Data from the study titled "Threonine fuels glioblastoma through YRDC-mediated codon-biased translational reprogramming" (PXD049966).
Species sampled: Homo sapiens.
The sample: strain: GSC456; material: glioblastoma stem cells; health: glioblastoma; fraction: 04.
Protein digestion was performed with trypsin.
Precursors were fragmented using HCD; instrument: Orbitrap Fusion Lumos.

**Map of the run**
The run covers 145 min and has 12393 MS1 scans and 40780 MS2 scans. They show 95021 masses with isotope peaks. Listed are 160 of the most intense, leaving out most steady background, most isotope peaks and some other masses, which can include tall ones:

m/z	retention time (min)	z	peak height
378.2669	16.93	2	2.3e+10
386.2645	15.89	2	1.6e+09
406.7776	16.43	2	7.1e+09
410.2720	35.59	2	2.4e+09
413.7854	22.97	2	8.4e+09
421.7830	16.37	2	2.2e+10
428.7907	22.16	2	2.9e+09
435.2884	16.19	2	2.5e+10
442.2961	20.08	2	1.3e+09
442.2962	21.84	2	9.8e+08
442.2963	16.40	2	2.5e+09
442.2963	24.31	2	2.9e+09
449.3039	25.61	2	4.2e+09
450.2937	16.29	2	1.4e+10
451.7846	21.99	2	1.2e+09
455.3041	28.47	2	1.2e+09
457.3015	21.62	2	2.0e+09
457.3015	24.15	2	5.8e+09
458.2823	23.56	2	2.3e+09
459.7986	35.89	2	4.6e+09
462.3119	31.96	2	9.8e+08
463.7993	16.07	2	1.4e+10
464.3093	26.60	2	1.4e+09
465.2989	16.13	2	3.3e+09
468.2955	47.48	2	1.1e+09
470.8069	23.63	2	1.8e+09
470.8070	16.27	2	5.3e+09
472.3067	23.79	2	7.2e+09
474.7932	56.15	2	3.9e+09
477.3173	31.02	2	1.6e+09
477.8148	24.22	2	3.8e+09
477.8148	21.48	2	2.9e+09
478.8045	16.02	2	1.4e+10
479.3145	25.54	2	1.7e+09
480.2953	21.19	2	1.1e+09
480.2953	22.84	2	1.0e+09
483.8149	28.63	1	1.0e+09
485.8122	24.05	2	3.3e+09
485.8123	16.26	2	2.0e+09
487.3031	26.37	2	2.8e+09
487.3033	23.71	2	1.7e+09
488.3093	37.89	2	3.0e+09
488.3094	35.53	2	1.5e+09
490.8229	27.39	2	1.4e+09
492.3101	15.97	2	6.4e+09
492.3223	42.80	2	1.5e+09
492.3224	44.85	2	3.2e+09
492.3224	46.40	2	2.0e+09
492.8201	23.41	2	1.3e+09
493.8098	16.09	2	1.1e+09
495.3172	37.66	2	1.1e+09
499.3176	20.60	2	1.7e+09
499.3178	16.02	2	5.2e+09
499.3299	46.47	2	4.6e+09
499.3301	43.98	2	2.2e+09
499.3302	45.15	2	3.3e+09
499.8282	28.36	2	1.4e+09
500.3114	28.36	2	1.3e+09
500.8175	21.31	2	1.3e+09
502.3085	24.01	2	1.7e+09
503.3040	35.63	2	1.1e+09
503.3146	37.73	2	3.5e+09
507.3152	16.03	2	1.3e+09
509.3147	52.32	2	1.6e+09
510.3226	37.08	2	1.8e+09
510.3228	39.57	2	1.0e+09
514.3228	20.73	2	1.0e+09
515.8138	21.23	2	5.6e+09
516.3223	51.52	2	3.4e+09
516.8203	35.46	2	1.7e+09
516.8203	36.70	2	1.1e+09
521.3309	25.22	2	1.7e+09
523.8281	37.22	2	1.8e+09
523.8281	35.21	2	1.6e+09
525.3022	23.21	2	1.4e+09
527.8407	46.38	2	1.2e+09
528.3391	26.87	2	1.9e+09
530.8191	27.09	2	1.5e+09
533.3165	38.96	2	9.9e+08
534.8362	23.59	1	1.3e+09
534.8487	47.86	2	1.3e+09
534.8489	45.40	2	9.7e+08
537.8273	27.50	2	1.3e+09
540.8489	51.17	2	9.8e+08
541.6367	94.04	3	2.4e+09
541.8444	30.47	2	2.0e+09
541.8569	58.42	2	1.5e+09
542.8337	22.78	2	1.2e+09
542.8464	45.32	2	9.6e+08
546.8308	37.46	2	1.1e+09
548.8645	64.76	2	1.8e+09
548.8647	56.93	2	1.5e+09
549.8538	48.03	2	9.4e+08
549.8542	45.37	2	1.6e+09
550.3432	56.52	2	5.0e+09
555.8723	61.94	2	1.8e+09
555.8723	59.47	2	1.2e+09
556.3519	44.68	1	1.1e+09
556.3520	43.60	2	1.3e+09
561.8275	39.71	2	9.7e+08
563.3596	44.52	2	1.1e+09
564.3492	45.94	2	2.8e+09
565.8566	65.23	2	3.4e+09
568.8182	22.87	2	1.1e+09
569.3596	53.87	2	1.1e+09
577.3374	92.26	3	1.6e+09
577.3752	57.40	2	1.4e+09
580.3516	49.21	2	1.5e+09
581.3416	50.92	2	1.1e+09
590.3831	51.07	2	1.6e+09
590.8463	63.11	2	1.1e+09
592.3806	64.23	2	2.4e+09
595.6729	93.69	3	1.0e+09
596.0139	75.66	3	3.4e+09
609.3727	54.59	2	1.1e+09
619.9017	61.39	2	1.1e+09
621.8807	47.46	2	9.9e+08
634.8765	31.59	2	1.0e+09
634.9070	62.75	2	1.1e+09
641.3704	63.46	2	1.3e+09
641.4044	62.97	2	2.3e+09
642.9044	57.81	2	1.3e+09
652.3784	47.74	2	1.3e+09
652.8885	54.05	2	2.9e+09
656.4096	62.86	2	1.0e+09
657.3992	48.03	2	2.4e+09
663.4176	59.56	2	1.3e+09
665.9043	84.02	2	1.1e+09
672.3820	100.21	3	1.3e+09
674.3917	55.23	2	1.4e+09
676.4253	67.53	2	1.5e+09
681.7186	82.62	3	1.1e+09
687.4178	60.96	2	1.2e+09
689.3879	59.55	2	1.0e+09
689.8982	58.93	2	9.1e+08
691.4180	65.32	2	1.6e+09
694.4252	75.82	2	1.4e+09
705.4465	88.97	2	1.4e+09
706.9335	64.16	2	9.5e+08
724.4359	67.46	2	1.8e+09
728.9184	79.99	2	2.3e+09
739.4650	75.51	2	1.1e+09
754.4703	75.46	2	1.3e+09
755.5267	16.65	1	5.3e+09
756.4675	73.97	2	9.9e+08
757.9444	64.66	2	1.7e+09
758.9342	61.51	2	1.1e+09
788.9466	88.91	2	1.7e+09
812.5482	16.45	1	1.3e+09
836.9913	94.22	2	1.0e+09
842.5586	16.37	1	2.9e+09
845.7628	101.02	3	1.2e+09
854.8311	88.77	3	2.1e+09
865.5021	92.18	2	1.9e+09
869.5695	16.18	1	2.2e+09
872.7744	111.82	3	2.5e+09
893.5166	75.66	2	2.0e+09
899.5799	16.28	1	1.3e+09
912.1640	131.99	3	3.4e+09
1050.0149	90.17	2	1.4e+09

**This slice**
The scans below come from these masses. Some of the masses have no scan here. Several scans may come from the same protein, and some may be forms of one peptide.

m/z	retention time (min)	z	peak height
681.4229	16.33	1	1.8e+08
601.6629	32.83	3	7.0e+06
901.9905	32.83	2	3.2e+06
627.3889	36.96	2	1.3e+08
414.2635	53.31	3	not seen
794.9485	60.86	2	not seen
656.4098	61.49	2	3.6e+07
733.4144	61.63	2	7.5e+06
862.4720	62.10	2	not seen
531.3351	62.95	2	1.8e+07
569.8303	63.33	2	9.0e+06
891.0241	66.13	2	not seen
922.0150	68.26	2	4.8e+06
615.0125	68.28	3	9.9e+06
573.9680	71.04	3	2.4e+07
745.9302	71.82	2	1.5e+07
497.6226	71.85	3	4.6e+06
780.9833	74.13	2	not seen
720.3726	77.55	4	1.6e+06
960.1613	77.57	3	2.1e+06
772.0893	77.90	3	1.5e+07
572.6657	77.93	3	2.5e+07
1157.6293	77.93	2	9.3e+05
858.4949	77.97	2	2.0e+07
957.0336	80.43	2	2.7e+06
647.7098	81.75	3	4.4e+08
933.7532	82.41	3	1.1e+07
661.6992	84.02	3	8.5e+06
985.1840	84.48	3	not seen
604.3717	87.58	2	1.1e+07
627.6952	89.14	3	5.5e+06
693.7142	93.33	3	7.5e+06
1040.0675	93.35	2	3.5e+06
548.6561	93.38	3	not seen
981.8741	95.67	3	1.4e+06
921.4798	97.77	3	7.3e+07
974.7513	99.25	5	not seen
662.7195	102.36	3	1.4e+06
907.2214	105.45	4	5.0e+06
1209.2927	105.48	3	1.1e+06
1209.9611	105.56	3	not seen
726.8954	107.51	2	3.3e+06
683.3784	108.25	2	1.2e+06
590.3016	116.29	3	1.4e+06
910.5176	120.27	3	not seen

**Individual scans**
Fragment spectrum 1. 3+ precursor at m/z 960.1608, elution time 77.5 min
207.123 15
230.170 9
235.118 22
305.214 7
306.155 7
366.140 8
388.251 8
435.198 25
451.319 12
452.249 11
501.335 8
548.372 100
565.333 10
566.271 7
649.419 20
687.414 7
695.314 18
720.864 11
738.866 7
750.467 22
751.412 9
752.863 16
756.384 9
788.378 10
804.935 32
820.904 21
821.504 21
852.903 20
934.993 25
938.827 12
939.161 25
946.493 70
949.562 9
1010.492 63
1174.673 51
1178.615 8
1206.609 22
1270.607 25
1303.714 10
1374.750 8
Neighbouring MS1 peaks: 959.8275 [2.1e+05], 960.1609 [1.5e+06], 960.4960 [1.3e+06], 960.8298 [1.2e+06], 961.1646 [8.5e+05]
Plausible peptides:
- (tmtpro)-M(ox)LWGSDPYPHAEPQQATTPK(tmtpro) (0.99)
Labelled peaks: internal PH-CO = 207.123, internal PH = 235.118, tag ion = 305.214, internal PHA = 306.155, internal PHAE = 435.198, y1 = 451.319, b1 = 452.249, b2-CH4SO = 501.335, y2 = 548.372, b2 = 565.333, internal PYPHA = 566.271, y3 = 649.419, b3-CH4SO = 687.414, internal PYPHAE = 695.314, y4 = 750.467, b3 = 751.412, b10^2+ = 752.863, b11^2+ = 788.378, y12^2+ = 804.935, y5 = 821.504, b12^2+ = 852.903, y14^2+ = 934.993, precursor-CH4SO^3+ = 938.827, precursor-CH4SO^3+ isotope = 939.161, b6-CH4SO = 946.493, y6 = 949.562, b6 = 1010.492, y8 = 1174.673, b8-CH4SO = 1206.609, b8 = 1270.607, y9 = 1303.714, y10 = 1374.750

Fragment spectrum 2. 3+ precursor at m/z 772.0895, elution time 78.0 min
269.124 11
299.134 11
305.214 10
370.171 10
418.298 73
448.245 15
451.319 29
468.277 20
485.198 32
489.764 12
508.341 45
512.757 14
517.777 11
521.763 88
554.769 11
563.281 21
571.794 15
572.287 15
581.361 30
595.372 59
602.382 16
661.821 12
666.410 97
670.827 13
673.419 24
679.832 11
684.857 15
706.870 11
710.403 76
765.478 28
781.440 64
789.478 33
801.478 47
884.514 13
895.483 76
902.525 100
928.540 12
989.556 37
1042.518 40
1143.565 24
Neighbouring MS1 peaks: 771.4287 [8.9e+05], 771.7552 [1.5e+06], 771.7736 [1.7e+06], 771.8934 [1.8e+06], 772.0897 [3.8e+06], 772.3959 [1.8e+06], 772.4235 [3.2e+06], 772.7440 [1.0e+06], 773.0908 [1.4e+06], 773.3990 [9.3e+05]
Plausible peptides:
- (tmtpro)-LPSAQTPNGTDYVASGK(tmtpro) (0.99)
Labelled peaks: internal PNG = 269.124, tag ion = 305.214, internal TPNG = 370.171, b1 = 418.298, y1 = 451.319, internal PNGTD = 485.198, y2 = 508.341, y3 = 595.372, b3 = 602.382, y4 = 666.410, b4 = 673.419, y11^2+ = 706.870, y5 = 765.478, b5 = 801.478, b6-H2O = 884.514, b6 = 902.525, y6 = 928.540

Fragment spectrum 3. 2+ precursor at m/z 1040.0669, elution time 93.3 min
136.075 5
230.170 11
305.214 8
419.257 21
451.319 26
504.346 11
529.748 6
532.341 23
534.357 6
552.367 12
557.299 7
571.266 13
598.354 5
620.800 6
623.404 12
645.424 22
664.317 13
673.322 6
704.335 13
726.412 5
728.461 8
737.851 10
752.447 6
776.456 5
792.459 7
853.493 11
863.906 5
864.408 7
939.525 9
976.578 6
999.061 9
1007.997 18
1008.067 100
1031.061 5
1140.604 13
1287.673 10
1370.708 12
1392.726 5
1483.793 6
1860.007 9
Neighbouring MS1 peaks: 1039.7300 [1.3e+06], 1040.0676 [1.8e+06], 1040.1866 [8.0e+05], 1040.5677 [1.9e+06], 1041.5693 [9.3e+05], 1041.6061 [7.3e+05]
Plausible peptides:
- (tmtpro)-NILM(ox)FTGETEATK(tmtpro) (0.99)
Labelled peaks: tag ion = 305.214, b1 = 419.257, y1 = 451.319, a2 = 504.346, b2 = 532.341, y2-H2O = 534.357, y2 = 552.367, y3 = 623.404, b3 = 645.424, b4-CH4SO = 728.461, y4 = 752.447, b4 = 792.459, y5 = 853.493, b5 = 939.525, b6-CH4SO = 976.578, precursor-CH4SO^2+ = 1008.067, precursor-H2O^2+ = 1031.061, y8 = 1140.604, y9 = 1287.673, y10-CH4SO = 1370.708, b10-CH4SO = 1392.726, y11-CH4SO = 1483.793

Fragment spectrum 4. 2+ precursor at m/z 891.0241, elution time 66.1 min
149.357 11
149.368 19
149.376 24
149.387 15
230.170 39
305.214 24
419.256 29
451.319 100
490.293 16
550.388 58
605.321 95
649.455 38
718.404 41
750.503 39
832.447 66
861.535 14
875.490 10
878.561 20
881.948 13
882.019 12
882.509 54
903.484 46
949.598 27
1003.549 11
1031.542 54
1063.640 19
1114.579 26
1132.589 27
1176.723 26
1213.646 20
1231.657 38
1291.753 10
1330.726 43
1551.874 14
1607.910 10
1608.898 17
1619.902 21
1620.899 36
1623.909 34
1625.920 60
Plausible peptides:
- (tmtpro)-NADLNAQTVVK(tmtpro) (0.99)
Labelled peaks: tag ion = 305.214, b1 = 419.256, y1 = 451.319, b2 = 490.293, y2 = 550.388, b3 = 605.321, y3 = 649.455, b4 = 718.404, y4 = 750.503, b5 = 832.447, y5-NH3 = 861.535, a6 = 875.490, y5 = 878.561, precursor-H2O^2+ = 882.019, precursor-NH3^2+ = 882.509, b6 = 903.484, y6 = 949.598, a7 = 1003.549, b7 = 1031.542, y7 = 1063.640, b8-H2O = 1114.579, b8 = 1132.589, y8 = 1176.723, b9-H2O = 1213.646, b9 = 1231.657, y9 = 1291.753, b10 = 1330.726

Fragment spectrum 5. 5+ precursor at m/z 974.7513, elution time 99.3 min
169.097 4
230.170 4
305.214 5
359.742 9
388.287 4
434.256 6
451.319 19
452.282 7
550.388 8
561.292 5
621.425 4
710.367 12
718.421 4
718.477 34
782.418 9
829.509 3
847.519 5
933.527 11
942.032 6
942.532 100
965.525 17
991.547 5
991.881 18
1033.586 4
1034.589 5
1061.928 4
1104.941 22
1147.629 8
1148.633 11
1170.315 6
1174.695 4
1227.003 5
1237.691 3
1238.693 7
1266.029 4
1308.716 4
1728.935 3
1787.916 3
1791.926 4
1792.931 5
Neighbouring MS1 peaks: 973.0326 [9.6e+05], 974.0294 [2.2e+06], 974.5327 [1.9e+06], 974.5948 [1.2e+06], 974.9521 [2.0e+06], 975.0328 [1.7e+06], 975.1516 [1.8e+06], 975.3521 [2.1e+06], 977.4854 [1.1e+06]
Plausible peptides:
- (tmtpro)-FPSTETATLAQK(tmtpro)PSQDTEK(tmtpro)PLEPVSTVQVEPAVK(tmtpro) (0.90)
Labelled peaks: internal PA = 169.097, tag ion = 305.214, y4^2+ = 359.742, y1 = 451.319, b1 = 452.282, y2 = 550.388, y3 = 621.425, y4 = 718.477, y5-H2O = 829.509, y5 = 847.519, b12-H2O^2+ = 933.527, b12^2+ = 942.532, b19^3+ = 991.881, b14^2+ = 1034.589, b21^3+ = 1061.928, b22^3+ = 1104.941, b24^3+ = 1170.315, b27^3+ = 1266.029, b28^3+ = 1308.716

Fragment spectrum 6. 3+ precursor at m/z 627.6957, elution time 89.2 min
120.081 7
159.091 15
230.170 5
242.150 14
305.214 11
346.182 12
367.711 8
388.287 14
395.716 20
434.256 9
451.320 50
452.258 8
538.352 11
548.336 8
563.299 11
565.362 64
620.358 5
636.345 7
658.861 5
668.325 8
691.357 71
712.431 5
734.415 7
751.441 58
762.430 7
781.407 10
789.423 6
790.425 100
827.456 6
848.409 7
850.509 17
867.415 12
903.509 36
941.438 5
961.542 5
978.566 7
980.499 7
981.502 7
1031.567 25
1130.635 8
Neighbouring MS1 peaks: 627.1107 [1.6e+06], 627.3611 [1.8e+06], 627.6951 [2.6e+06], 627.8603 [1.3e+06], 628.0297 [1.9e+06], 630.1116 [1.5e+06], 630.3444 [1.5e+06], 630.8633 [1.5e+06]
Plausible peptides:
- (tmtpro)-EEQVIQVWNK(tmtpro) (0.99)
Labelled peaks: immonium W = 159.091, internal IQ = 242.150, tag ion = 305.214, y3-NH3^2+ = 367.711, b1 = 434.256, y1 = 451.320, y2-NH3 = 548.336, b2 = 563.299, y2 = 565.362, b3 = 691.357, y3-NH3 = 734.415, y3 = 751.441, a4 = 762.430, b4 = 790.425, y4 = 850.509, b5 = 903.509, y5-NH3 = 961.542, y5 = 978.566, b6 = 1031.567, b7 = 1130.635

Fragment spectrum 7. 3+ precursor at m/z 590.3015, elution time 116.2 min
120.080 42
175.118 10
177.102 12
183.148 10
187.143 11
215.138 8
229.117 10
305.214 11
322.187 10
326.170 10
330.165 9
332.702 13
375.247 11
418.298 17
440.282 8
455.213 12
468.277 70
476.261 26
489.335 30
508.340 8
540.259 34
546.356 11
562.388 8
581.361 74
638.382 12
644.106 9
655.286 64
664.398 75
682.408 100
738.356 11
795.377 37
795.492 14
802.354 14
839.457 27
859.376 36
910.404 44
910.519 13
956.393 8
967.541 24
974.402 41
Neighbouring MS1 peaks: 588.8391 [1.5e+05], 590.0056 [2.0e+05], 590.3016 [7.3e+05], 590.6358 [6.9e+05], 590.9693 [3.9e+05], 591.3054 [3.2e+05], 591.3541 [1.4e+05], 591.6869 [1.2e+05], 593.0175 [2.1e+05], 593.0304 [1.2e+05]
Plausible peptides:
- (tmtpro)-YLTLDGFDAM(ox)FR (0.99)
Labelled peaks: immonium F = 120.080, y1 = 175.118, internal LT-CO = 187.143, internal LT = 215.138, internal LD = 229.117, tag ion = 305.214, y2 = 322.187, internal TLD = 330.165, a1 = 440.282, b1 = 468.277, y4-CH4SO = 476.261, y4 = 540.259, b2 = 581.361, y5 = 655.286, b3-H2O = 664.398, b3 = 682.408, y6-CH4SO = 738.356, y7-CH4SO = 795.377, b4 = 795.492, y6 = 802.354, y7 = 859.376, y8-CH4SO = 910.404, b5 = 910.519, y8-H2O = 956.393, b6 = 967.541, y8 = 974.402

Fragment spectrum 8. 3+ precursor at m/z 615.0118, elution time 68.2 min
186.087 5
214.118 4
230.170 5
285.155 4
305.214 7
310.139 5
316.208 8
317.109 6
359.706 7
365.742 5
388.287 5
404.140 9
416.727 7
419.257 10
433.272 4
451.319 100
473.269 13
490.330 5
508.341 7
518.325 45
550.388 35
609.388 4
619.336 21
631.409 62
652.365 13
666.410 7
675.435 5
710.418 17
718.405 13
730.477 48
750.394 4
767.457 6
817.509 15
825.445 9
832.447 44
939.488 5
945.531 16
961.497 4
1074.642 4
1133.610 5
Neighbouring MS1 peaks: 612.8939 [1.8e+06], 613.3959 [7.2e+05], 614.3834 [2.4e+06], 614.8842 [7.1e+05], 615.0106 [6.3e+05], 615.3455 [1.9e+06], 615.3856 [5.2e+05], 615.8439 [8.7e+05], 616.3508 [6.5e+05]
Plausible peptides:
- (tmtpro)-NVLVSSNDC(cam)VK(tmtpro) (0.99)
Labelled peaks: tag ion = 305.214, internal SND = 317.109, internal SSND = 404.140, b1 = 419.257, y1 = 451.319, a2 = 490.330, b2 = 518.325, y2 = 550.388, b3 = 631.409, y3 = 710.418, b4 = 730.477, b5 = 817.509, y4 = 825.445, y5 = 939.488, b8 = 1133.610

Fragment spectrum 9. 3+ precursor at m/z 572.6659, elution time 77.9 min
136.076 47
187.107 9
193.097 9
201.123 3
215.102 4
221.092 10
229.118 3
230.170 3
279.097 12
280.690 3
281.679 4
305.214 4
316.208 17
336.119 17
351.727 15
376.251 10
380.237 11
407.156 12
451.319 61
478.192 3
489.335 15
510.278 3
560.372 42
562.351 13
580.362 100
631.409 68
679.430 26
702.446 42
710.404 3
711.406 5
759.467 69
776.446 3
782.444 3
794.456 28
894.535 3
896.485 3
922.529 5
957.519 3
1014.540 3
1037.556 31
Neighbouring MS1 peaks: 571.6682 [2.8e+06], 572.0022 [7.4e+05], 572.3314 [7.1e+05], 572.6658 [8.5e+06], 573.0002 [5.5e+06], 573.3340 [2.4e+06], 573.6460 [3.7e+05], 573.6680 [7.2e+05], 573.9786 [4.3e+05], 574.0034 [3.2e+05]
Plausible peptides:
- (tmtpro)-ALAAAGYDVEK(tmtpro) (0.99)
Labelled peaks: immonium Y = 136.076, internal DV-CO = 187.107, internal GY-CO = 193.097, internal VE-CO = 201.123, internal DV = 215.102, internal GY = 221.092, internal VE = 229.118, internal YD = 279.097, y2-H2O^2+ = 281.679, tag ion = 305.214, internal GYD = 336.119, b1 = 376.251, internal AGYD = 407.156, y1 = 451.319, b2 = 489.335, b3 = 560.372, y2-H2O = 562.351, y2 = 580.362, b4 = 631.409, y3 = 679.430, b5 = 702.446, b6 = 759.467, y4-H2O = 776.446, y4 = 794.456, a7 = 894.535, b7 = 922.529, y5 = 957.519, y6 = 1014.540, b8 = 1037.556

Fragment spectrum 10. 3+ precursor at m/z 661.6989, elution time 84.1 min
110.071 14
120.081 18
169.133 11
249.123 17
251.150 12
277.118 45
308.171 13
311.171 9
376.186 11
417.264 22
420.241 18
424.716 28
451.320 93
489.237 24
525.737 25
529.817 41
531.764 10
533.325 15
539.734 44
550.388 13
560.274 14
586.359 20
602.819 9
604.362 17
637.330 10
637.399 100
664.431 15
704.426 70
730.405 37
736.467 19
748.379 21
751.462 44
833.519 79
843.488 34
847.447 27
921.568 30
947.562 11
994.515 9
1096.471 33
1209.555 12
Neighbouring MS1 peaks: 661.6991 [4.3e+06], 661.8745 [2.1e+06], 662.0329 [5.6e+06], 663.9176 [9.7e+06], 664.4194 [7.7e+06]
Plausible peptides:
- (tmtpro)-DLAGC(triox)IHGLSNVK(tmtpro) (0.85)
Labelled peaks: immonium H = 110.071, internal IHG = 308.171, b1 = 420.241, y1 = 451.320, y7^2+ = 529.817, b7^2+ = 531.764, b2 = 533.325, y2 = 550.388, b8^2+ = 560.274, y8^2+ = 586.359, b3 = 604.362, y3 = 664.431, y4 = 751.462, y6 = 921.568

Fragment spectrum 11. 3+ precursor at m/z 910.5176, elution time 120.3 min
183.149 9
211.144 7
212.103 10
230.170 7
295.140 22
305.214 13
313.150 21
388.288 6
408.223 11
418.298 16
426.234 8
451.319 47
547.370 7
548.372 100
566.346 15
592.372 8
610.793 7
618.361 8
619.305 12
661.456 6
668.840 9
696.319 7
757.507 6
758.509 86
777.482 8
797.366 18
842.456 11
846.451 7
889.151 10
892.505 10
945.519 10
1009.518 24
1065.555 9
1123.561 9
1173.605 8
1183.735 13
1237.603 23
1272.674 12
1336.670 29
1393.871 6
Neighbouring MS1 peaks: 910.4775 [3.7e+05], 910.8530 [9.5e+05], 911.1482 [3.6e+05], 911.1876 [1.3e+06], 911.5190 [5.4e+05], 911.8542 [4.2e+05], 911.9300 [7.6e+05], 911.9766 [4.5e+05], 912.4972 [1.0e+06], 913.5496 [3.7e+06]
Plausible peptides:
- (tmtpro)-M(ox)EDTLVNNVPLPNTLPLPK(tmtpro) (0.99)
Labelled peaks: internal PL-CO = 183.149, internal PL = 211.144, internal PN = 212.103, internal PNT-H2O = 295.140, tag ion = 305.214, internal PNT = 313.150, internal LPNT = 426.234, y1 = 451.319, y2 = 548.372, y8^2+ = 592.372, y3 = 661.456, b3 = 696.319, y4 = 758.509, b4 = 797.366, b5-CH4SO = 846.451, b6-CH4SO = 945.519, b6 = 1009.518, b7 = 1123.561, b8-CH4SO = 1173.605, y8 = 1183.735, b8 = 1237.603, b9-CH4SO = 1272.674, b9 = 1336.670, y10 = 1393.871

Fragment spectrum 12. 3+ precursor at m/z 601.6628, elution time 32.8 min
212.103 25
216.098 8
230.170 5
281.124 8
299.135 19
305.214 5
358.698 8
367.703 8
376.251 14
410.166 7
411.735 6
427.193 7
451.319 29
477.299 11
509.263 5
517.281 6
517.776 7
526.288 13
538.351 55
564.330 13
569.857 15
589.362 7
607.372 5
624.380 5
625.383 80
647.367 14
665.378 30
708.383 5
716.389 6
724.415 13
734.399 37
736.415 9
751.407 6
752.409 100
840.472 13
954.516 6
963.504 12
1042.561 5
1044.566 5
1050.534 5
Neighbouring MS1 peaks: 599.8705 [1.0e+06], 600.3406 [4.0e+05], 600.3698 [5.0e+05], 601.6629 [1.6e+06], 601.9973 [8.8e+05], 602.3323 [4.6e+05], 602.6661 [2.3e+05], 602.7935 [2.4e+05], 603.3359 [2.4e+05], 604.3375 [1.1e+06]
Plausible peptides:
- (tmtpro)-ATSTSPNSQSSK(tmtpro) (0.99)
Labelled peaks: internal PN = 212.103, internal SQ = 216.098, internal SPN-H2O = 281.124, internal SPN = 299.135, tag ion = 305.214, b1 = 376.251, y5-H2O^2+ = 411.735, internal PNSQ = 427.193, y1 = 451.319, b2 = 477.299, y7-H2O^2+ = 517.281, y7-NH3^2+ = 517.776, y7^2+ = 526.288, y2 = 538.351, b3 = 564.330, y3-H2O = 607.372, y3 = 625.383, b4-H2O = 647.367, b4 = 665.378, a5 = 724.415, b5-H2O = 734.399, y4-NH3 = 736.415, b5 = 752.409, y5 = 840.472, y6 = 954.516, b7 = 963.504, b8 = 1050.534

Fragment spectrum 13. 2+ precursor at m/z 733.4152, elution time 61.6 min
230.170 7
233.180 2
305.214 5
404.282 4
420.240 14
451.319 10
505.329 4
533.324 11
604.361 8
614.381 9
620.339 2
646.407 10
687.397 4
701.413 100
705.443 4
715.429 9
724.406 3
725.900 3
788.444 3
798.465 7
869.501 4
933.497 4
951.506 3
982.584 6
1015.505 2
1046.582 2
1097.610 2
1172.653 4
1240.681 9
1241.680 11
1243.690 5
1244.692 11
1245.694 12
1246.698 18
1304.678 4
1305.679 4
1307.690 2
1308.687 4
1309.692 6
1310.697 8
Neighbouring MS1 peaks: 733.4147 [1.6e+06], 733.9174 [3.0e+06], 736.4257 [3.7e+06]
Plausible peptides:
- (tmtpro)-DLAM(ox)TYK(tmtpro) (0.99)
Labelled peaks: tag ion = 305.214, b1 = 420.240, y1 = 451.319, a2 = 505.329, b2 = 533.324, b3 = 604.361, y2 = 614.381, b4-CH4SO = 687.397, precursor-CH4SO^2+ = 701.413, y3 = 715.429, precursor-H2O^2+ = 724.406, b5-CH4SO = 788.444, y4-CH4SO = 798.465, y5-CH4SO = 869.501, y5 = 933.497, b6-CH4SO = 951.506, y6-CH4SO = 982.584, b6 = 1015.505, y6 = 1046.582

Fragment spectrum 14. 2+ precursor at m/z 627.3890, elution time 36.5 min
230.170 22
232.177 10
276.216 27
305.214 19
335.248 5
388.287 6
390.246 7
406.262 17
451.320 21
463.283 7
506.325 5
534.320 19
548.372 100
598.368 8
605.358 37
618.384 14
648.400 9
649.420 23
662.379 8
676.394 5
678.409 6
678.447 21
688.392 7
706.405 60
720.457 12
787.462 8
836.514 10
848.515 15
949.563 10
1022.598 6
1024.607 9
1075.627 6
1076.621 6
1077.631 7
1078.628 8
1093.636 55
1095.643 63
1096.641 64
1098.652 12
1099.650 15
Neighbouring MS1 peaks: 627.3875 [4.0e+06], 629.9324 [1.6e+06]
Plausible peptides:
- (tmtpro)-TGAATPK(tmtpro) (0.99)
Labelled peaks: tag ion = 305.214, b1 = 406.262, y1 = 451.320, b2 = 463.283, a3 = 506.325, b3 = 534.320, y2 = 548.372, b4 = 605.358, precursor-H2O^2+ = 618.384, y3 = 649.420, a5 = 678.409, b5-H2O = 688.392, b5 = 706.405, y4 = 720.457, y6 = 848.515

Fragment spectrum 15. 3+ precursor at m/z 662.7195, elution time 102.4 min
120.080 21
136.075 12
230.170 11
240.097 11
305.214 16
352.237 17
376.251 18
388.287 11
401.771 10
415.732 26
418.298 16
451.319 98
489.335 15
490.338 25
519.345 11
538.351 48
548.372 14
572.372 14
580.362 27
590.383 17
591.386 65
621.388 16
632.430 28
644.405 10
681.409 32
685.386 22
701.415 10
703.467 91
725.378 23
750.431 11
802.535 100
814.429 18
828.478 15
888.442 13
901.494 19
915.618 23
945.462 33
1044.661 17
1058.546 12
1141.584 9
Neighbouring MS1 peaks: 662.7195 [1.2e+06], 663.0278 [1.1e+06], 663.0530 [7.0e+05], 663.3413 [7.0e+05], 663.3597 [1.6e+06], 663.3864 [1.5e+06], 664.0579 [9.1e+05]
Plausible peptides:
- (tmtpro)-ITLAVLEQEM(ox)SK(tmtpro) (0.99)
Labelled peaks: tag ion = 305.214, b1 = 418.298, y1 = 451.319, b2 = 519.345, y2 = 538.351, y3-CH4SO = 621.388, b3 = 632.430, y3 = 685.386, b4 = 703.467, y4-CH4SO = 750.431, b5 = 802.535, y4 = 814.429, b6 = 915.618, b7 = 1044.661

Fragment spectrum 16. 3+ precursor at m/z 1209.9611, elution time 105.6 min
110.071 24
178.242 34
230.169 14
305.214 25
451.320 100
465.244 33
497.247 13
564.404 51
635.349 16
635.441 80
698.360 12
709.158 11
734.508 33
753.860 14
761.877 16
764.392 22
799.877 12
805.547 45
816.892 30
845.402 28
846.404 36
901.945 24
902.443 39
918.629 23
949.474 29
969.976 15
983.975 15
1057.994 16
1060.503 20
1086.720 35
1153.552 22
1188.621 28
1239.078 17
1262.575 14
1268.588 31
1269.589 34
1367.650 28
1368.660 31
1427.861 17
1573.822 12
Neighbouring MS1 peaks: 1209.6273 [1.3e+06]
Plausible peptides:
- (tmtpro)-C(cam)IGEGQFGDVHQGIYM(ox)SPENPALAVAIK(tmtpro) picked at isotope +2 (0.95)
Labelled peaks: immonium H = 110.071, tag ion = 305.214, y1 = 451.320, b1 = 465.244, y2 = 564.404, b3 = 635.349, y3 = 635.441, y4 = 734.508, b4 = 764.392, y5 = 805.547, b12^2+ = 816.892, b13^2+ = 845.402, b14^2+ = 901.945, b14^2+ isotope = 902.443, y6 = 918.629, b6 = 949.474, y8 = 1086.720, b8 = 1153.552, b9 = 1268.588, b9 isotope = 1269.589, b10 = 1367.650, b10 isotope = 1368.660

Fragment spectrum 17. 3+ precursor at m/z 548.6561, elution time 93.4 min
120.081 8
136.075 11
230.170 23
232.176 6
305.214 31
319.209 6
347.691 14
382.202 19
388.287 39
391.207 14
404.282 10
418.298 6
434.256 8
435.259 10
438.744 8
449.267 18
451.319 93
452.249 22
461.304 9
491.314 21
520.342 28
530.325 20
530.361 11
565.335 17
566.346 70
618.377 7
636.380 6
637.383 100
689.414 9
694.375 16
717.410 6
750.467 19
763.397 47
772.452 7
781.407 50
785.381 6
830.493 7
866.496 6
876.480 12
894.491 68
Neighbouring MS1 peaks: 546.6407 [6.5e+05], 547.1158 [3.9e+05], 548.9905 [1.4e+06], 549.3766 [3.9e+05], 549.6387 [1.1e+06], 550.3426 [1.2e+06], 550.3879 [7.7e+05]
Plausible peptides:
- (tmtpro)-M(ox)LESLIADK(tmtpro) (0.99)
Labelled peaks: tag ion = 305.214, y1 = 451.319, b1 = 452.249, b2 = 565.335, y2 = 566.346, y3 = 637.383, b3 = 694.375, b4-CH4SO = 717.410, y4 = 750.467, b4-H2O = 763.397, b4 = 781.407, b5-CH4SO = 830.493, a5 = 866.496, b5-H2O = 876.480, b5 = 894.491

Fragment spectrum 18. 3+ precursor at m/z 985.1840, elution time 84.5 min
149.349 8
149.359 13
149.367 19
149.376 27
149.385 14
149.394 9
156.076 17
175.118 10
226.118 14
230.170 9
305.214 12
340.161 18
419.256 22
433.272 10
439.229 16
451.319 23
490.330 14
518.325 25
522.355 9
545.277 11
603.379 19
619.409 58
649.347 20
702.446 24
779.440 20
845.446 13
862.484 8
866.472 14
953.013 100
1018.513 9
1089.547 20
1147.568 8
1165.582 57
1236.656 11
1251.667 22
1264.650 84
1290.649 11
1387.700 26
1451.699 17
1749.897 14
Plausible peptides:
- (tmtpro)-QGLVC(cam)SSEVPQNVGLQSSC(cam)PAK(tmtpro) (0.99)
Labelled peaks: internal PQ = 226.118, tag ion = 305.214, internal PQN = 340.161, b1 = 433.272, internal VPQN = 439.229, y1 = 451.319, y2 = 522.355, b3 = 603.379, y3 = 619.409, b4 = 702.446, y4 = 779.440, y13^2+ = 845.446, b5 = 862.484, y5 = 866.472, b8-H2O = 1147.568, b8 = 1165.582, a9 = 1236.656, y9 = 1251.667, b9 = 1264.650

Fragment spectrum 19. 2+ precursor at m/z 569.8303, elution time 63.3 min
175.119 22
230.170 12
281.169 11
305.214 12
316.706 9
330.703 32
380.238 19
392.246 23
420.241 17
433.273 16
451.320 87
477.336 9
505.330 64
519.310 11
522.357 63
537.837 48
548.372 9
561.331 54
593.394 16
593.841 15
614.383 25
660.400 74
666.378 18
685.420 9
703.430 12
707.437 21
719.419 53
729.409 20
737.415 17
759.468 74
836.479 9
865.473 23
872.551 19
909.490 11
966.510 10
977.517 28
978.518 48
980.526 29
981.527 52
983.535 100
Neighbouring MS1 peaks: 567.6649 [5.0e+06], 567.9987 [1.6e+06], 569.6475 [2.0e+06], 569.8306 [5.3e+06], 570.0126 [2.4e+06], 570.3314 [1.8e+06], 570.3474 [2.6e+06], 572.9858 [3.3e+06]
Plausible peptides:
- (tmtpro)-DVFAQVR (0.99)
Labelled peaks: y1 = 175.119, tag ion = 305.214, a1 = 392.246, b1 = 420.241, b2 = 519.310, b3 = 666.378, y6 = 719.419, b4 = 737.415, b5 = 865.473
Probable co-eluting peptide: (tmtpro)-QQVVLENAAK(tmtpro) (3+), giving y1 = 451.320, y2 = 522.357, b2 = 561.331, y3 = 593.394, b3 = 660.400, y4 = 707.437, b4 = 759.468, y5 = 836.479, b5 = 872.551

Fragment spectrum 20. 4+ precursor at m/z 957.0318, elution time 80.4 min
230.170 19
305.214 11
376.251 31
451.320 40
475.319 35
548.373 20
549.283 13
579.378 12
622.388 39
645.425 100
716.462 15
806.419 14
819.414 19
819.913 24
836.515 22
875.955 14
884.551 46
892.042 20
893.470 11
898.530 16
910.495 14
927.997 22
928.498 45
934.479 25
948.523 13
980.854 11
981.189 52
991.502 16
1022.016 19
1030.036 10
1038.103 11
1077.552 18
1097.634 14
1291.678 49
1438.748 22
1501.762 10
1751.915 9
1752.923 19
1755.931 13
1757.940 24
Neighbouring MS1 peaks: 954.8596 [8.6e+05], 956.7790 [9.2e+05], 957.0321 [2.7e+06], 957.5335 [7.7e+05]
Plausible peptides:
- (tmtpro)-EDGSLQGPIGNQHIYQPVGK(tmtpro)PDPAAPPK(tmtpro) picked at isotope +2 (0.90)
Labelled peaks: tag ion = 305.214, y1 = 451.320, y2 = 548.373, b2 = 549.283, y3 = 645.425, y4 = 716.462, b5 = 806.419, b13^2+ = 819.414, b13^2+ isotope = 819.913, b14^2+ = 875.955, y6 = 884.551, internal PVGK(tmtpro)PD = 898.530, b6 = 934.479, b7 = 991.502

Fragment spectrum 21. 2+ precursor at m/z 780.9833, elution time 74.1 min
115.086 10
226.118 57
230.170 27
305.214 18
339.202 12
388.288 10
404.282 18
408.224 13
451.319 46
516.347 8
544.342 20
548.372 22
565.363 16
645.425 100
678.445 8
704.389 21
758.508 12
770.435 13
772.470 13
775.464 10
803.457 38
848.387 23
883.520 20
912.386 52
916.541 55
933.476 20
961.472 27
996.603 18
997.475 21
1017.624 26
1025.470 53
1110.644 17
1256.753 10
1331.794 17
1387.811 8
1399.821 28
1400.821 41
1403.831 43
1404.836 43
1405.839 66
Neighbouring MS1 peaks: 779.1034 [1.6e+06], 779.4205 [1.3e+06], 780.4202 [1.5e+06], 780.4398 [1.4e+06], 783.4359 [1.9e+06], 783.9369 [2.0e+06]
Plausible peptides:
- (tmtpro)-VGENVLPPK(tmtpro) (0.99)
Labelled peaks: tag ion = 305.214, b1 = 404.282, y1 = 451.319, y2 = 548.372, y3 = 645.425, b4 = 704.389, y4 = 758.508, precursor-NH3^2+ = 772.470, a5 = 775.464, b5 = 803.457, b6 = 916.541, b8 = 1110.644

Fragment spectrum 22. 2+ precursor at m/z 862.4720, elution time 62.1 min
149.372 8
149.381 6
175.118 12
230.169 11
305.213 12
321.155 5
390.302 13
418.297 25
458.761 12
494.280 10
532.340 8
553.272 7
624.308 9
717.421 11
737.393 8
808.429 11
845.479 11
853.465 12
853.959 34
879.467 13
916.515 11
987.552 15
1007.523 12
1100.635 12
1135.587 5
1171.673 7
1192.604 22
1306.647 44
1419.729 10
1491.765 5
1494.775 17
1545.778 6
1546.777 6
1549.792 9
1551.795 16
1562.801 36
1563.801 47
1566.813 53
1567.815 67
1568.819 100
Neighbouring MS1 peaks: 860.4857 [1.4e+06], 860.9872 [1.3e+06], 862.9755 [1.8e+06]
Plausible peptides:
- (tmtpro)-LNGQQAALASQYR (0.99)
Labelled peaks: y1 = 175.118, tag ion = 305.213, y2-NH3 = 321.155, a1 = 390.302, b1 = 418.297, b2 = 532.340, y4 = 553.272, y5 = 624.308, b4 = 717.421, y6 = 737.393, y7 = 808.429, b5 = 845.479, precursor-H2O^2+ = 853.465, precursor-NH3^2+ = 853.959, y8 = 879.467, b6 = 916.515, b7 = 987.552, y9 = 1007.523, b8 = 1100.635, y10 = 1135.587, b9 = 1171.673, y11 = 1192.604, y12 = 1306.647

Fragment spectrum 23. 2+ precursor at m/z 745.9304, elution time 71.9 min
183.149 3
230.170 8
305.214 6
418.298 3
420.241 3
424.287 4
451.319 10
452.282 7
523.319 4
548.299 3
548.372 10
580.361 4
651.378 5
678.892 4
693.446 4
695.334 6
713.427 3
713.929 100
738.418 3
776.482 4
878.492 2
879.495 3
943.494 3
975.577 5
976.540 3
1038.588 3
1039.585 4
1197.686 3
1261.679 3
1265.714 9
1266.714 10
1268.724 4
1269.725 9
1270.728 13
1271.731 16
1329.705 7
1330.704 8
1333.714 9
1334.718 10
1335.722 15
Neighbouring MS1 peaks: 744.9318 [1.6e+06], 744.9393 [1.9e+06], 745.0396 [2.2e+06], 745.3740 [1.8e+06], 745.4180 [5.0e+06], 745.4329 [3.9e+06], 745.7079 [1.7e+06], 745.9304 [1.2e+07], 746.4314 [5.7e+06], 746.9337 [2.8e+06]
Plausible peptides:
- (tmtpro)-FAQM(ox)LEK(tmtpro) (0.90)
Labelled peaks: tag ion = 305.214, a1 = 424.287, y1 = 451.319, b1 = 452.282, b2 = 523.319, y2 = 580.361, b3 = 651.378, y3 = 693.446, precursor-CH4SO^2+ = 713.929, y4-CH4SO = 776.482, y6-CH4SO = 975.577, b6-CH4SO = 976.540, y6 = 1039.585

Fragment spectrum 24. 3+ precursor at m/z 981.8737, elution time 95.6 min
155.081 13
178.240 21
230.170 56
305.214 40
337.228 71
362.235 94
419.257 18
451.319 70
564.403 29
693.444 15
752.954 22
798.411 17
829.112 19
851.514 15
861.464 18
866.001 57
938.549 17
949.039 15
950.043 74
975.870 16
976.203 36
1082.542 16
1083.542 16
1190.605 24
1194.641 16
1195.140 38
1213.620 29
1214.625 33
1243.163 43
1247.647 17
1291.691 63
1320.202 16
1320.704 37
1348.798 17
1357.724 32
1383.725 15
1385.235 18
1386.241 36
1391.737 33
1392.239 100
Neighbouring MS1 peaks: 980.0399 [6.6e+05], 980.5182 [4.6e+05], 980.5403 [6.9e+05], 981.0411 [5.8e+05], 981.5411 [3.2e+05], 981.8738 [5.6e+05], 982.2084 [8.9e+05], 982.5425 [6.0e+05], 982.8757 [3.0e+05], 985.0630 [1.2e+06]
Plausible peptides:
- (tmtpro)-GPPPSWASEPERPSILSASELK(tmtpro) (0.99)
Labelled peaks: tag ion = 305.214, b1 = 362.235, y1 = 451.319, y2 = 564.403, y3 = 693.444, y11^2+ = 752.954, b12^2+ = 798.411, y20^3+ = 829.112, y5 = 851.514, y21^3+ = 861.464, y13^2+ = 866.001, y6 = 938.549, precursor-H2O^3+ = 975.870, precursor-NH3^3+ = 976.203, b20^2+ = 1190.605, y19^2+ = 1194.641, y19^2+ isotope = 1195.140, b9 = 1213.620, b9 isotope = 1214.625, y20^2+ = 1243.163, y21^2+ = 1291.691, y10 = 1348.798

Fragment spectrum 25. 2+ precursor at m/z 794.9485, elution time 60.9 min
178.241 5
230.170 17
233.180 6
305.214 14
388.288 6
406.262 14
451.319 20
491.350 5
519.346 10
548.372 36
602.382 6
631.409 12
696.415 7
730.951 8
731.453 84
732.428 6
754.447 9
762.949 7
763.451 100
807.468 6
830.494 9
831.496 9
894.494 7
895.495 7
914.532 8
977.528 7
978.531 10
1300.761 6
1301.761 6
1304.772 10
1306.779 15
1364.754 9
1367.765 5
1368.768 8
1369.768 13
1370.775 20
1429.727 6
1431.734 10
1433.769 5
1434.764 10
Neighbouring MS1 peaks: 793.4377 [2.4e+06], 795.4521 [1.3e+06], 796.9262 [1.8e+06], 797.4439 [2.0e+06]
Plausible peptides:
- (tmtpro)-TLM(ox)EVM(ox)PK(tmtpro) (0.99)
Labelled peaks: tag ion = 305.214, b1 = 406.262, y1 = 451.319, a2 = 491.350, b2 = 519.346, y2 = 548.372, b3-CH4SO = 602.382, y3-CH4SO = 631.409, precursor-CH4SO^2+ = 762.949, b5-CH4SO = 830.494, b5 = 894.494, b5 isotope = 895.495, b6-CH4SO = 977.528

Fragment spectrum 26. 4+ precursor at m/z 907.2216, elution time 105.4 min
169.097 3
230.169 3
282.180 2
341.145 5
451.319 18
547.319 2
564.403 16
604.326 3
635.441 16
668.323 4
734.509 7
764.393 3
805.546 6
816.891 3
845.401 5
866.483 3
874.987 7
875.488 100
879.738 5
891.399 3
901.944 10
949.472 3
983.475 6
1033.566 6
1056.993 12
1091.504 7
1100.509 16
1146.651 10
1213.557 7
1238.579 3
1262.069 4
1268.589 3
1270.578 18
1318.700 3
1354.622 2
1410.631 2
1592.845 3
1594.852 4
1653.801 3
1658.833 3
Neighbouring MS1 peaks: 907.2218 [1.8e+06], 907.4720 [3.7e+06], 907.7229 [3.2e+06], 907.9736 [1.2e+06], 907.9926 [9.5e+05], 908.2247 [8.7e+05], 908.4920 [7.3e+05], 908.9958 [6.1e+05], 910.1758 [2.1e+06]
Plausible peptides:
- (tmtpro)-C(cam)IGEGQFGDVHQGIYM(ox)SPENPALAVAIK(tmtpro) (0.99)
Labelled peaks: internal PA = 169.097, internal PAL = 282.180, internal PEN = 341.145, y1 = 451.319, y2 = 564.403, y3 = 635.441, y4 = 734.509, b4 = 764.393, y5 = 805.546, b12^2+ = 816.891, b13^2+ = 845.401, b14^2+ = 901.944, b6 = 949.472, b15^2+ = 983.475, b16^2+ = 1056.993, b17-H2O^2+ = 1091.504, b17^2+ = 1100.509, b19^2+ = 1213.557, b20-NH3^2+ = 1262.069, b9 = 1268.589, b20^2+ = 1270.578, b22^2+ = 1354.622

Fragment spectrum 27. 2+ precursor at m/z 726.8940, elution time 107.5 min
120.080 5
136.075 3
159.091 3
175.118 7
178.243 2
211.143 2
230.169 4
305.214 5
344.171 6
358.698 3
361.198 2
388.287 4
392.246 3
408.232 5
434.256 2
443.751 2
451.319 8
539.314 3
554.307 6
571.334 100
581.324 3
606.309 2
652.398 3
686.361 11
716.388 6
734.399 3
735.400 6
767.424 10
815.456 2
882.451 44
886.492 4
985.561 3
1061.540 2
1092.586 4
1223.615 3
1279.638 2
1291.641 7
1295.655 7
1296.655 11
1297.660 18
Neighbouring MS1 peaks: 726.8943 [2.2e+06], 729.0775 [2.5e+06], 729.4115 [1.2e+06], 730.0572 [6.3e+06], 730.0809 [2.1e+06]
Plausible peptides:
- (tmtpro)-SFLDDPIWR (0.99)
Labelled peaks: immonium F = 120.080, immonium W = 159.091, y1 = 175.118, internal PI = 211.143, tag ion = 305.214, y2-NH3 = 344.171, y2 = 361.198, b1 = 392.246, b2 = 539.314, y4-NH3 = 554.307, y4 = 571.334, b3 = 652.398, y5 = 686.361, b4 = 767.424, b5 = 882.451, y8 = 1061.540, b7 = 1092.586

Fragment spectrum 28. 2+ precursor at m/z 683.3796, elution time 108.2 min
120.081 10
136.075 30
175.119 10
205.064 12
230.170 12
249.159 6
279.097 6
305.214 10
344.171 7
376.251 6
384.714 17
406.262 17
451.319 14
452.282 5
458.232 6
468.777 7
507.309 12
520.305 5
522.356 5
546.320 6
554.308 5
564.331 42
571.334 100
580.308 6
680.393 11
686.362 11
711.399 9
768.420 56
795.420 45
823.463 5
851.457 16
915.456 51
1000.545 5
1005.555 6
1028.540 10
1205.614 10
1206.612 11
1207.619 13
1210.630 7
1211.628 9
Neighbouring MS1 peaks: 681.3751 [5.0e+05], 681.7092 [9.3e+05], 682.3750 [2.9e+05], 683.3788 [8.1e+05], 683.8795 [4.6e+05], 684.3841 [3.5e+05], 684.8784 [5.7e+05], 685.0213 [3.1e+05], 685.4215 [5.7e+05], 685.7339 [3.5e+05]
Compared with scan 27, this peptide measures about 87.03 Da lighter. Recurring here: that scan's y1, y4 and y5. Shifted by that mass: scan 27's b2 to 452.282 (b1 here), b4 to 680.393 (b3 here), b5 to 795.420 (b4 here), b7 to 1005.555 (b6 here).
Plausible peptides:
- (tmtpro)-FLDDPIWR (0.99)
Labelled peaks: immonium F = 120.081, y1 = 175.119, tag ion = 305.214, y2-NH3 = 344.171, b1 = 452.282, y4-NH3 = 554.308, y4 = 571.334, b3 = 680.393, y5 = 686.362, b4 = 795.420, b6 = 1005.555

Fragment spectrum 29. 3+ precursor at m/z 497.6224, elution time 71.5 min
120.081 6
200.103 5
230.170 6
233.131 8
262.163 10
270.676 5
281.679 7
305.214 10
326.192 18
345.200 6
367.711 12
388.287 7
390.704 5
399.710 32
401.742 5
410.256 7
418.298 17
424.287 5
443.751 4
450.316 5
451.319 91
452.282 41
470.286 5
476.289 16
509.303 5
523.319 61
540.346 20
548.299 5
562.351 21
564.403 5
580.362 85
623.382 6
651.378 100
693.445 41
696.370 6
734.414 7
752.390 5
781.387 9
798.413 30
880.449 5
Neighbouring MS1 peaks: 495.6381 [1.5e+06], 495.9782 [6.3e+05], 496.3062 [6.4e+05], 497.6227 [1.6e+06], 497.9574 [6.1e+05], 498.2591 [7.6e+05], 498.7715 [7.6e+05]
Same neutral mass as scan 23, at another charge and at about the same time. Recurring here: scan 23's b1, b2, b3, y1, y2 and y3.
Plausible peptides:
- (tmtpro)-FAQM(ox)LEK(tmtpro) (0.99)
Labelled peaks: immonium F = 120.081, internal AQ = 200.103, y2-H2O^2+ = 281.679, tag ion = 305.214, a1 = 424.287, y1 = 451.319, b1 = 452.282, precursor-CH4SO^3+ = 476.289, b2 = 523.319, y2-H2O = 562.351, y2 = 580.362, a3 = 623.382, b3 = 651.378, y3 = 693.445, b4-CH4SO = 734.414, b4-NH3 = 781.387, b4 = 798.413

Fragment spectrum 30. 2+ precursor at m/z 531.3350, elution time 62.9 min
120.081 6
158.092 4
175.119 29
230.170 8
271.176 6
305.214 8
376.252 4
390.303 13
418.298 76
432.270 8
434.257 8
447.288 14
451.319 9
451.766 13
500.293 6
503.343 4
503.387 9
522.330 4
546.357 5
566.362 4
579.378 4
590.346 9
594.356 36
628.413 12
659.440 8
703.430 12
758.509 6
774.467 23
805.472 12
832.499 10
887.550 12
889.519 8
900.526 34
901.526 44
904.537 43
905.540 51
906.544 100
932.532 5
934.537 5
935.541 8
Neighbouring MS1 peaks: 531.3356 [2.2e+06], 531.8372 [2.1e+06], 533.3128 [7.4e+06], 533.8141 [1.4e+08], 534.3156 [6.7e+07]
Plausible peptides:
- (tmtpro)-EVGLALR (0.95)
Labelled peaks: y1-NH3 = 158.092, y1 = 175.119, y2-NH3 = 271.176, tag ion = 305.214, b1 = 434.257, precursor-H2O^2+ = 522.330, b3 = 590.346, y6 = 628.413, b4 = 703.430, b5 = 774.467, b6 = 887.550

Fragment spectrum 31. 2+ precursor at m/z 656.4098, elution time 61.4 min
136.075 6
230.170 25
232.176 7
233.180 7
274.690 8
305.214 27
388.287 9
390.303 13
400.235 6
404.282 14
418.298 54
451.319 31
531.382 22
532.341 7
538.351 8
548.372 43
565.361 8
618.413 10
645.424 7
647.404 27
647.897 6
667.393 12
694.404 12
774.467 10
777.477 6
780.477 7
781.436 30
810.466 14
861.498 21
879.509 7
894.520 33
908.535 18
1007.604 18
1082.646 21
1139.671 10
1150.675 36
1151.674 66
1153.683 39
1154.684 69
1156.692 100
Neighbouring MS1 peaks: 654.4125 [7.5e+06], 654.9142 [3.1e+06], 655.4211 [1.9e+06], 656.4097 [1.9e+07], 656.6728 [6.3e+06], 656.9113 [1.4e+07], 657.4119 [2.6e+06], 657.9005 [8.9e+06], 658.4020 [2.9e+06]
Plausible peptides:
- (tmtpro)-VGALESK(tmtpro) (0.99)
Labelled peaks: tag ion = 305.214, b1 = 404.282, y1 = 451.319, b3 = 532.341, y2 = 538.351, b4 = 645.424, precursor-H2O^2+ = 647.404, precursor-NH3^2+ = 647.897, y3 = 667.393, b5 = 774.467, y4 = 780.477, b6 = 861.498, y6 = 908.535

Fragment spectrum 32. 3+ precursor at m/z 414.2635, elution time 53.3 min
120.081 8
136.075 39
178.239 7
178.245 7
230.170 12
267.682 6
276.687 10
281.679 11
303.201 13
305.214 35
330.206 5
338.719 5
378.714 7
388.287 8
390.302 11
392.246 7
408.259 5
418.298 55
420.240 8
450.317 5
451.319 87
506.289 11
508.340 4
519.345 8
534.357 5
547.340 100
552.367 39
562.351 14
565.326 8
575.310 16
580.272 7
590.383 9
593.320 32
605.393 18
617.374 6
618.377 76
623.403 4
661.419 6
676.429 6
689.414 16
Plausible peptides: not identified

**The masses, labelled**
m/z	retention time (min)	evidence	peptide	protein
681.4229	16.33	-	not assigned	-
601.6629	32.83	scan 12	(tmtpro)-ATSTSPNSQSSK(tmtpro)	PRRC2C
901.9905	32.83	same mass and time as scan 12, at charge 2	(tmtpro)-ATSTSPNSQSSK(tmtpro)	PRRC2C
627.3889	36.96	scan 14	(tmtpro)-TGAATPK(tmtpro)	H1-4
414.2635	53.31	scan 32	not assigned	-
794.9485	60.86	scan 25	(tmtpro)-TLM(ox)EVM(ox)PK(tmtpro)	CYFIP1
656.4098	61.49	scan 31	(tmtpro)-VGALESK(tmtpro)	NDE1 (or a close relative)
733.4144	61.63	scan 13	(tmtpro)-DLAM(ox)TYK(tmtpro)	NDE1
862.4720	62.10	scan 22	(tmtpro)-LNGQQAALASQYR	PRRC2C
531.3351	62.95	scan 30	(tmtpro)-EVGLALR	PTK2 (or a close relative)
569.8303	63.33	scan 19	(tmtpro)-DVFAQVR	CTR9
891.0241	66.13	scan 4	(tmtpro)-NADLNAQTVVK(tmtpro)	PRRC2C
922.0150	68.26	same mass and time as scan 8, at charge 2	(tmtpro)-NVLVSSNDC(cam)VK(tmtpro)	PTK2
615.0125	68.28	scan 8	(tmtpro)-NVLVSSNDC(cam)VK(tmtpro)	PTK2
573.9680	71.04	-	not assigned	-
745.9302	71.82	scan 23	(tmtpro)-FAQM(ox)LEK(tmtpro)	IDH2
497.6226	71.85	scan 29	(tmtpro)-FAQM(ox)LEK(tmtpro)	IDH2
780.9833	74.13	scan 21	(tmtpro)-VGENVLPPK(tmtpro)	PRRC2C
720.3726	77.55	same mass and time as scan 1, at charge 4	(tmtpro)-M(ox)LWGSDPYPHAEPQQATTPK(tmtpro)	PRRC2C
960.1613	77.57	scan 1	(tmtpro)-M(ox)LWGSDPYPHAEPQQATTPK(tmtpro)	PRRC2C
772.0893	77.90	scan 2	(tmtpro)-LPSAQTPNGTDYVASGK(tmtpro)	PRRC2C
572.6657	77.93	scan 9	(tmtpro)-ALAAAGYDVEK(tmtpro)	H1-4 (or a close relative)
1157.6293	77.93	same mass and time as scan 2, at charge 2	(tmtpro)-LPSAQTPNGTDYVASGK(tmtpro)	PRRC2C
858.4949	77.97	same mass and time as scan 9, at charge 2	(tmtpro)-ALAAAGYDVEK(tmtpro)	H1-4 (or a close relative)
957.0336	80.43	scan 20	(tmtpro)-EDGSLQGPIGNQHIYQPVGK(tmtpro)PDPAAPPK(tmtpro) picked at isotope +2	PTK2
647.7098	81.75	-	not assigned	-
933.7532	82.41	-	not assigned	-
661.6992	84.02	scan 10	(tmtpro)-DLAGC(triox)IHGLSNVK(tmtpro)	IDH2
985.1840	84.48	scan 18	(tmtpro)-QGLVC(cam)SSEVPQNVGLQSSC(cam)PAK(tmtpro)	EPG5
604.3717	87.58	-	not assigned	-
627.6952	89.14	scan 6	(tmtpro)-EEQVIQVWNK(tmtpro)	PRRC2C
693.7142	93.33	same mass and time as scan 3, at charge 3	(tmtpro)-NILM(ox)FTGETEATK(tmtpro)	CTR9
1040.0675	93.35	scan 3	(tmtpro)-NILM(ox)FTGETEATK(tmtpro)	CTR9
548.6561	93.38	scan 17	(tmtpro)-M(ox)LESLIADK(tmtpro)	CYFIP1 (or a close relative)
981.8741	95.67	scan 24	(tmtpro)-GPPPSWASEPERPSILSASELK(tmtpro)	PRRC2C
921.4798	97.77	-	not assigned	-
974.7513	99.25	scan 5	(tmtpro)-FPSTETATLAQK(tmtpro)PSQDTEK(tmtpro)PLEPVSTVQVEPAVK(tmtpro)	PRRC2C
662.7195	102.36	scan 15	(tmtpro)-ITLAVLEQEM(ox)SK(tmtpro)	EPG5
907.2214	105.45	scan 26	(tmtpro)-C(cam)IGEGQFGDVHQGIYM(ox)SPENPALAVAIK(tmtpro)	PTK2
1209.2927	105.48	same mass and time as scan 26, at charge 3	(tmtpro)-C(cam)IGEGQFGDVHQGIYM(ox)SPENPALAVAIK(tmtpro)	PTK2
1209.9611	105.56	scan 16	(tmtpro)-C(cam)IGEGQFGDVHQGIYM(ox)SPENPALAVAIK(tmtpro) picked at isotope +2	PTK2
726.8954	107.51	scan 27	(tmtpro)-SFLDDPIWR	CYFIP1
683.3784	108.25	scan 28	(tmtpro)-FLDDPIWR	CYFIP1
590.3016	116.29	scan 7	(tmtpro)-YLTLDGFDAM(ox)FR	CYFIP1
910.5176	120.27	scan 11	(tmtpro)-M(ox)EDTLVNNVPLPNTLPLPK(tmtpro)	PRRC2C

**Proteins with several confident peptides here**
- Scans 1, 2, 4, 5, 6, 11, 12, 21, 22 and 24: 10 peptides of Protein PRRC2C (PRRC2C, Q9Y520). These scans cover residues 230-242, 282-303, 805-824, 1087-1120, 1516-1535, 1702-1711, 1960-1976, 2208-2226 and 2690-2701 of its 2896 residues.
- Scans 3 and 19: 2 peptides of RNA polymerase-associated protein CTR9 homolog (CTR9, Q6PD62). These scans cover residues 668-674 and 887-899 of its 1173 residues.
- Scans 7, 17, 25, 27 and 28: 5 peptides of Cytoplasmic FMR1-interacting protein 1 (CYFIP1, Q7L576). These scans cover residues 565-573, 815-826, 951-958 and 1102-1110 of its 1253 residues. 1 of the peptides could also come from a close relative.
- Scans 8, 16, 20, 26 and 30: 4 peptides of Focal adhesion kinase 1 (PTK2, Q05397). These scans cover residues 427-454, 551-561, 847-874 and 956-962 of its 1052 residues. 1 of the peptides could also come from a close relative.
- Scans 9 and 14: 2 peptides of Histone H1.4 (H1-4, P10412). These scans cover residues 65-75 and 142-148 of its 219 residues. 1 of the peptides could also come from a close relative.
- Scans 10, 23 and 29: 2 peptides of Isocitrate dehydrogenase [NADP], mitochondrial (IDH2, P48735). These scans cover residues 394-400 and 414-426 of its 452 residues.
- Scans 13 and 31: 2 peptides of Nuclear distribution protein nudE homolog 1 (NDE1, Q9NXR1). These scans cover residues 20-26 and 264-270 of its 335 residues. 1 of the peptides could also come from a close relative.
- Scans 15 and 18: 2 peptides of Ectopic P granules protein 5 homolog (EPG5, Q9HCE0). These scans cover residues 183-204 and 2233-2244 of its 2579 residues.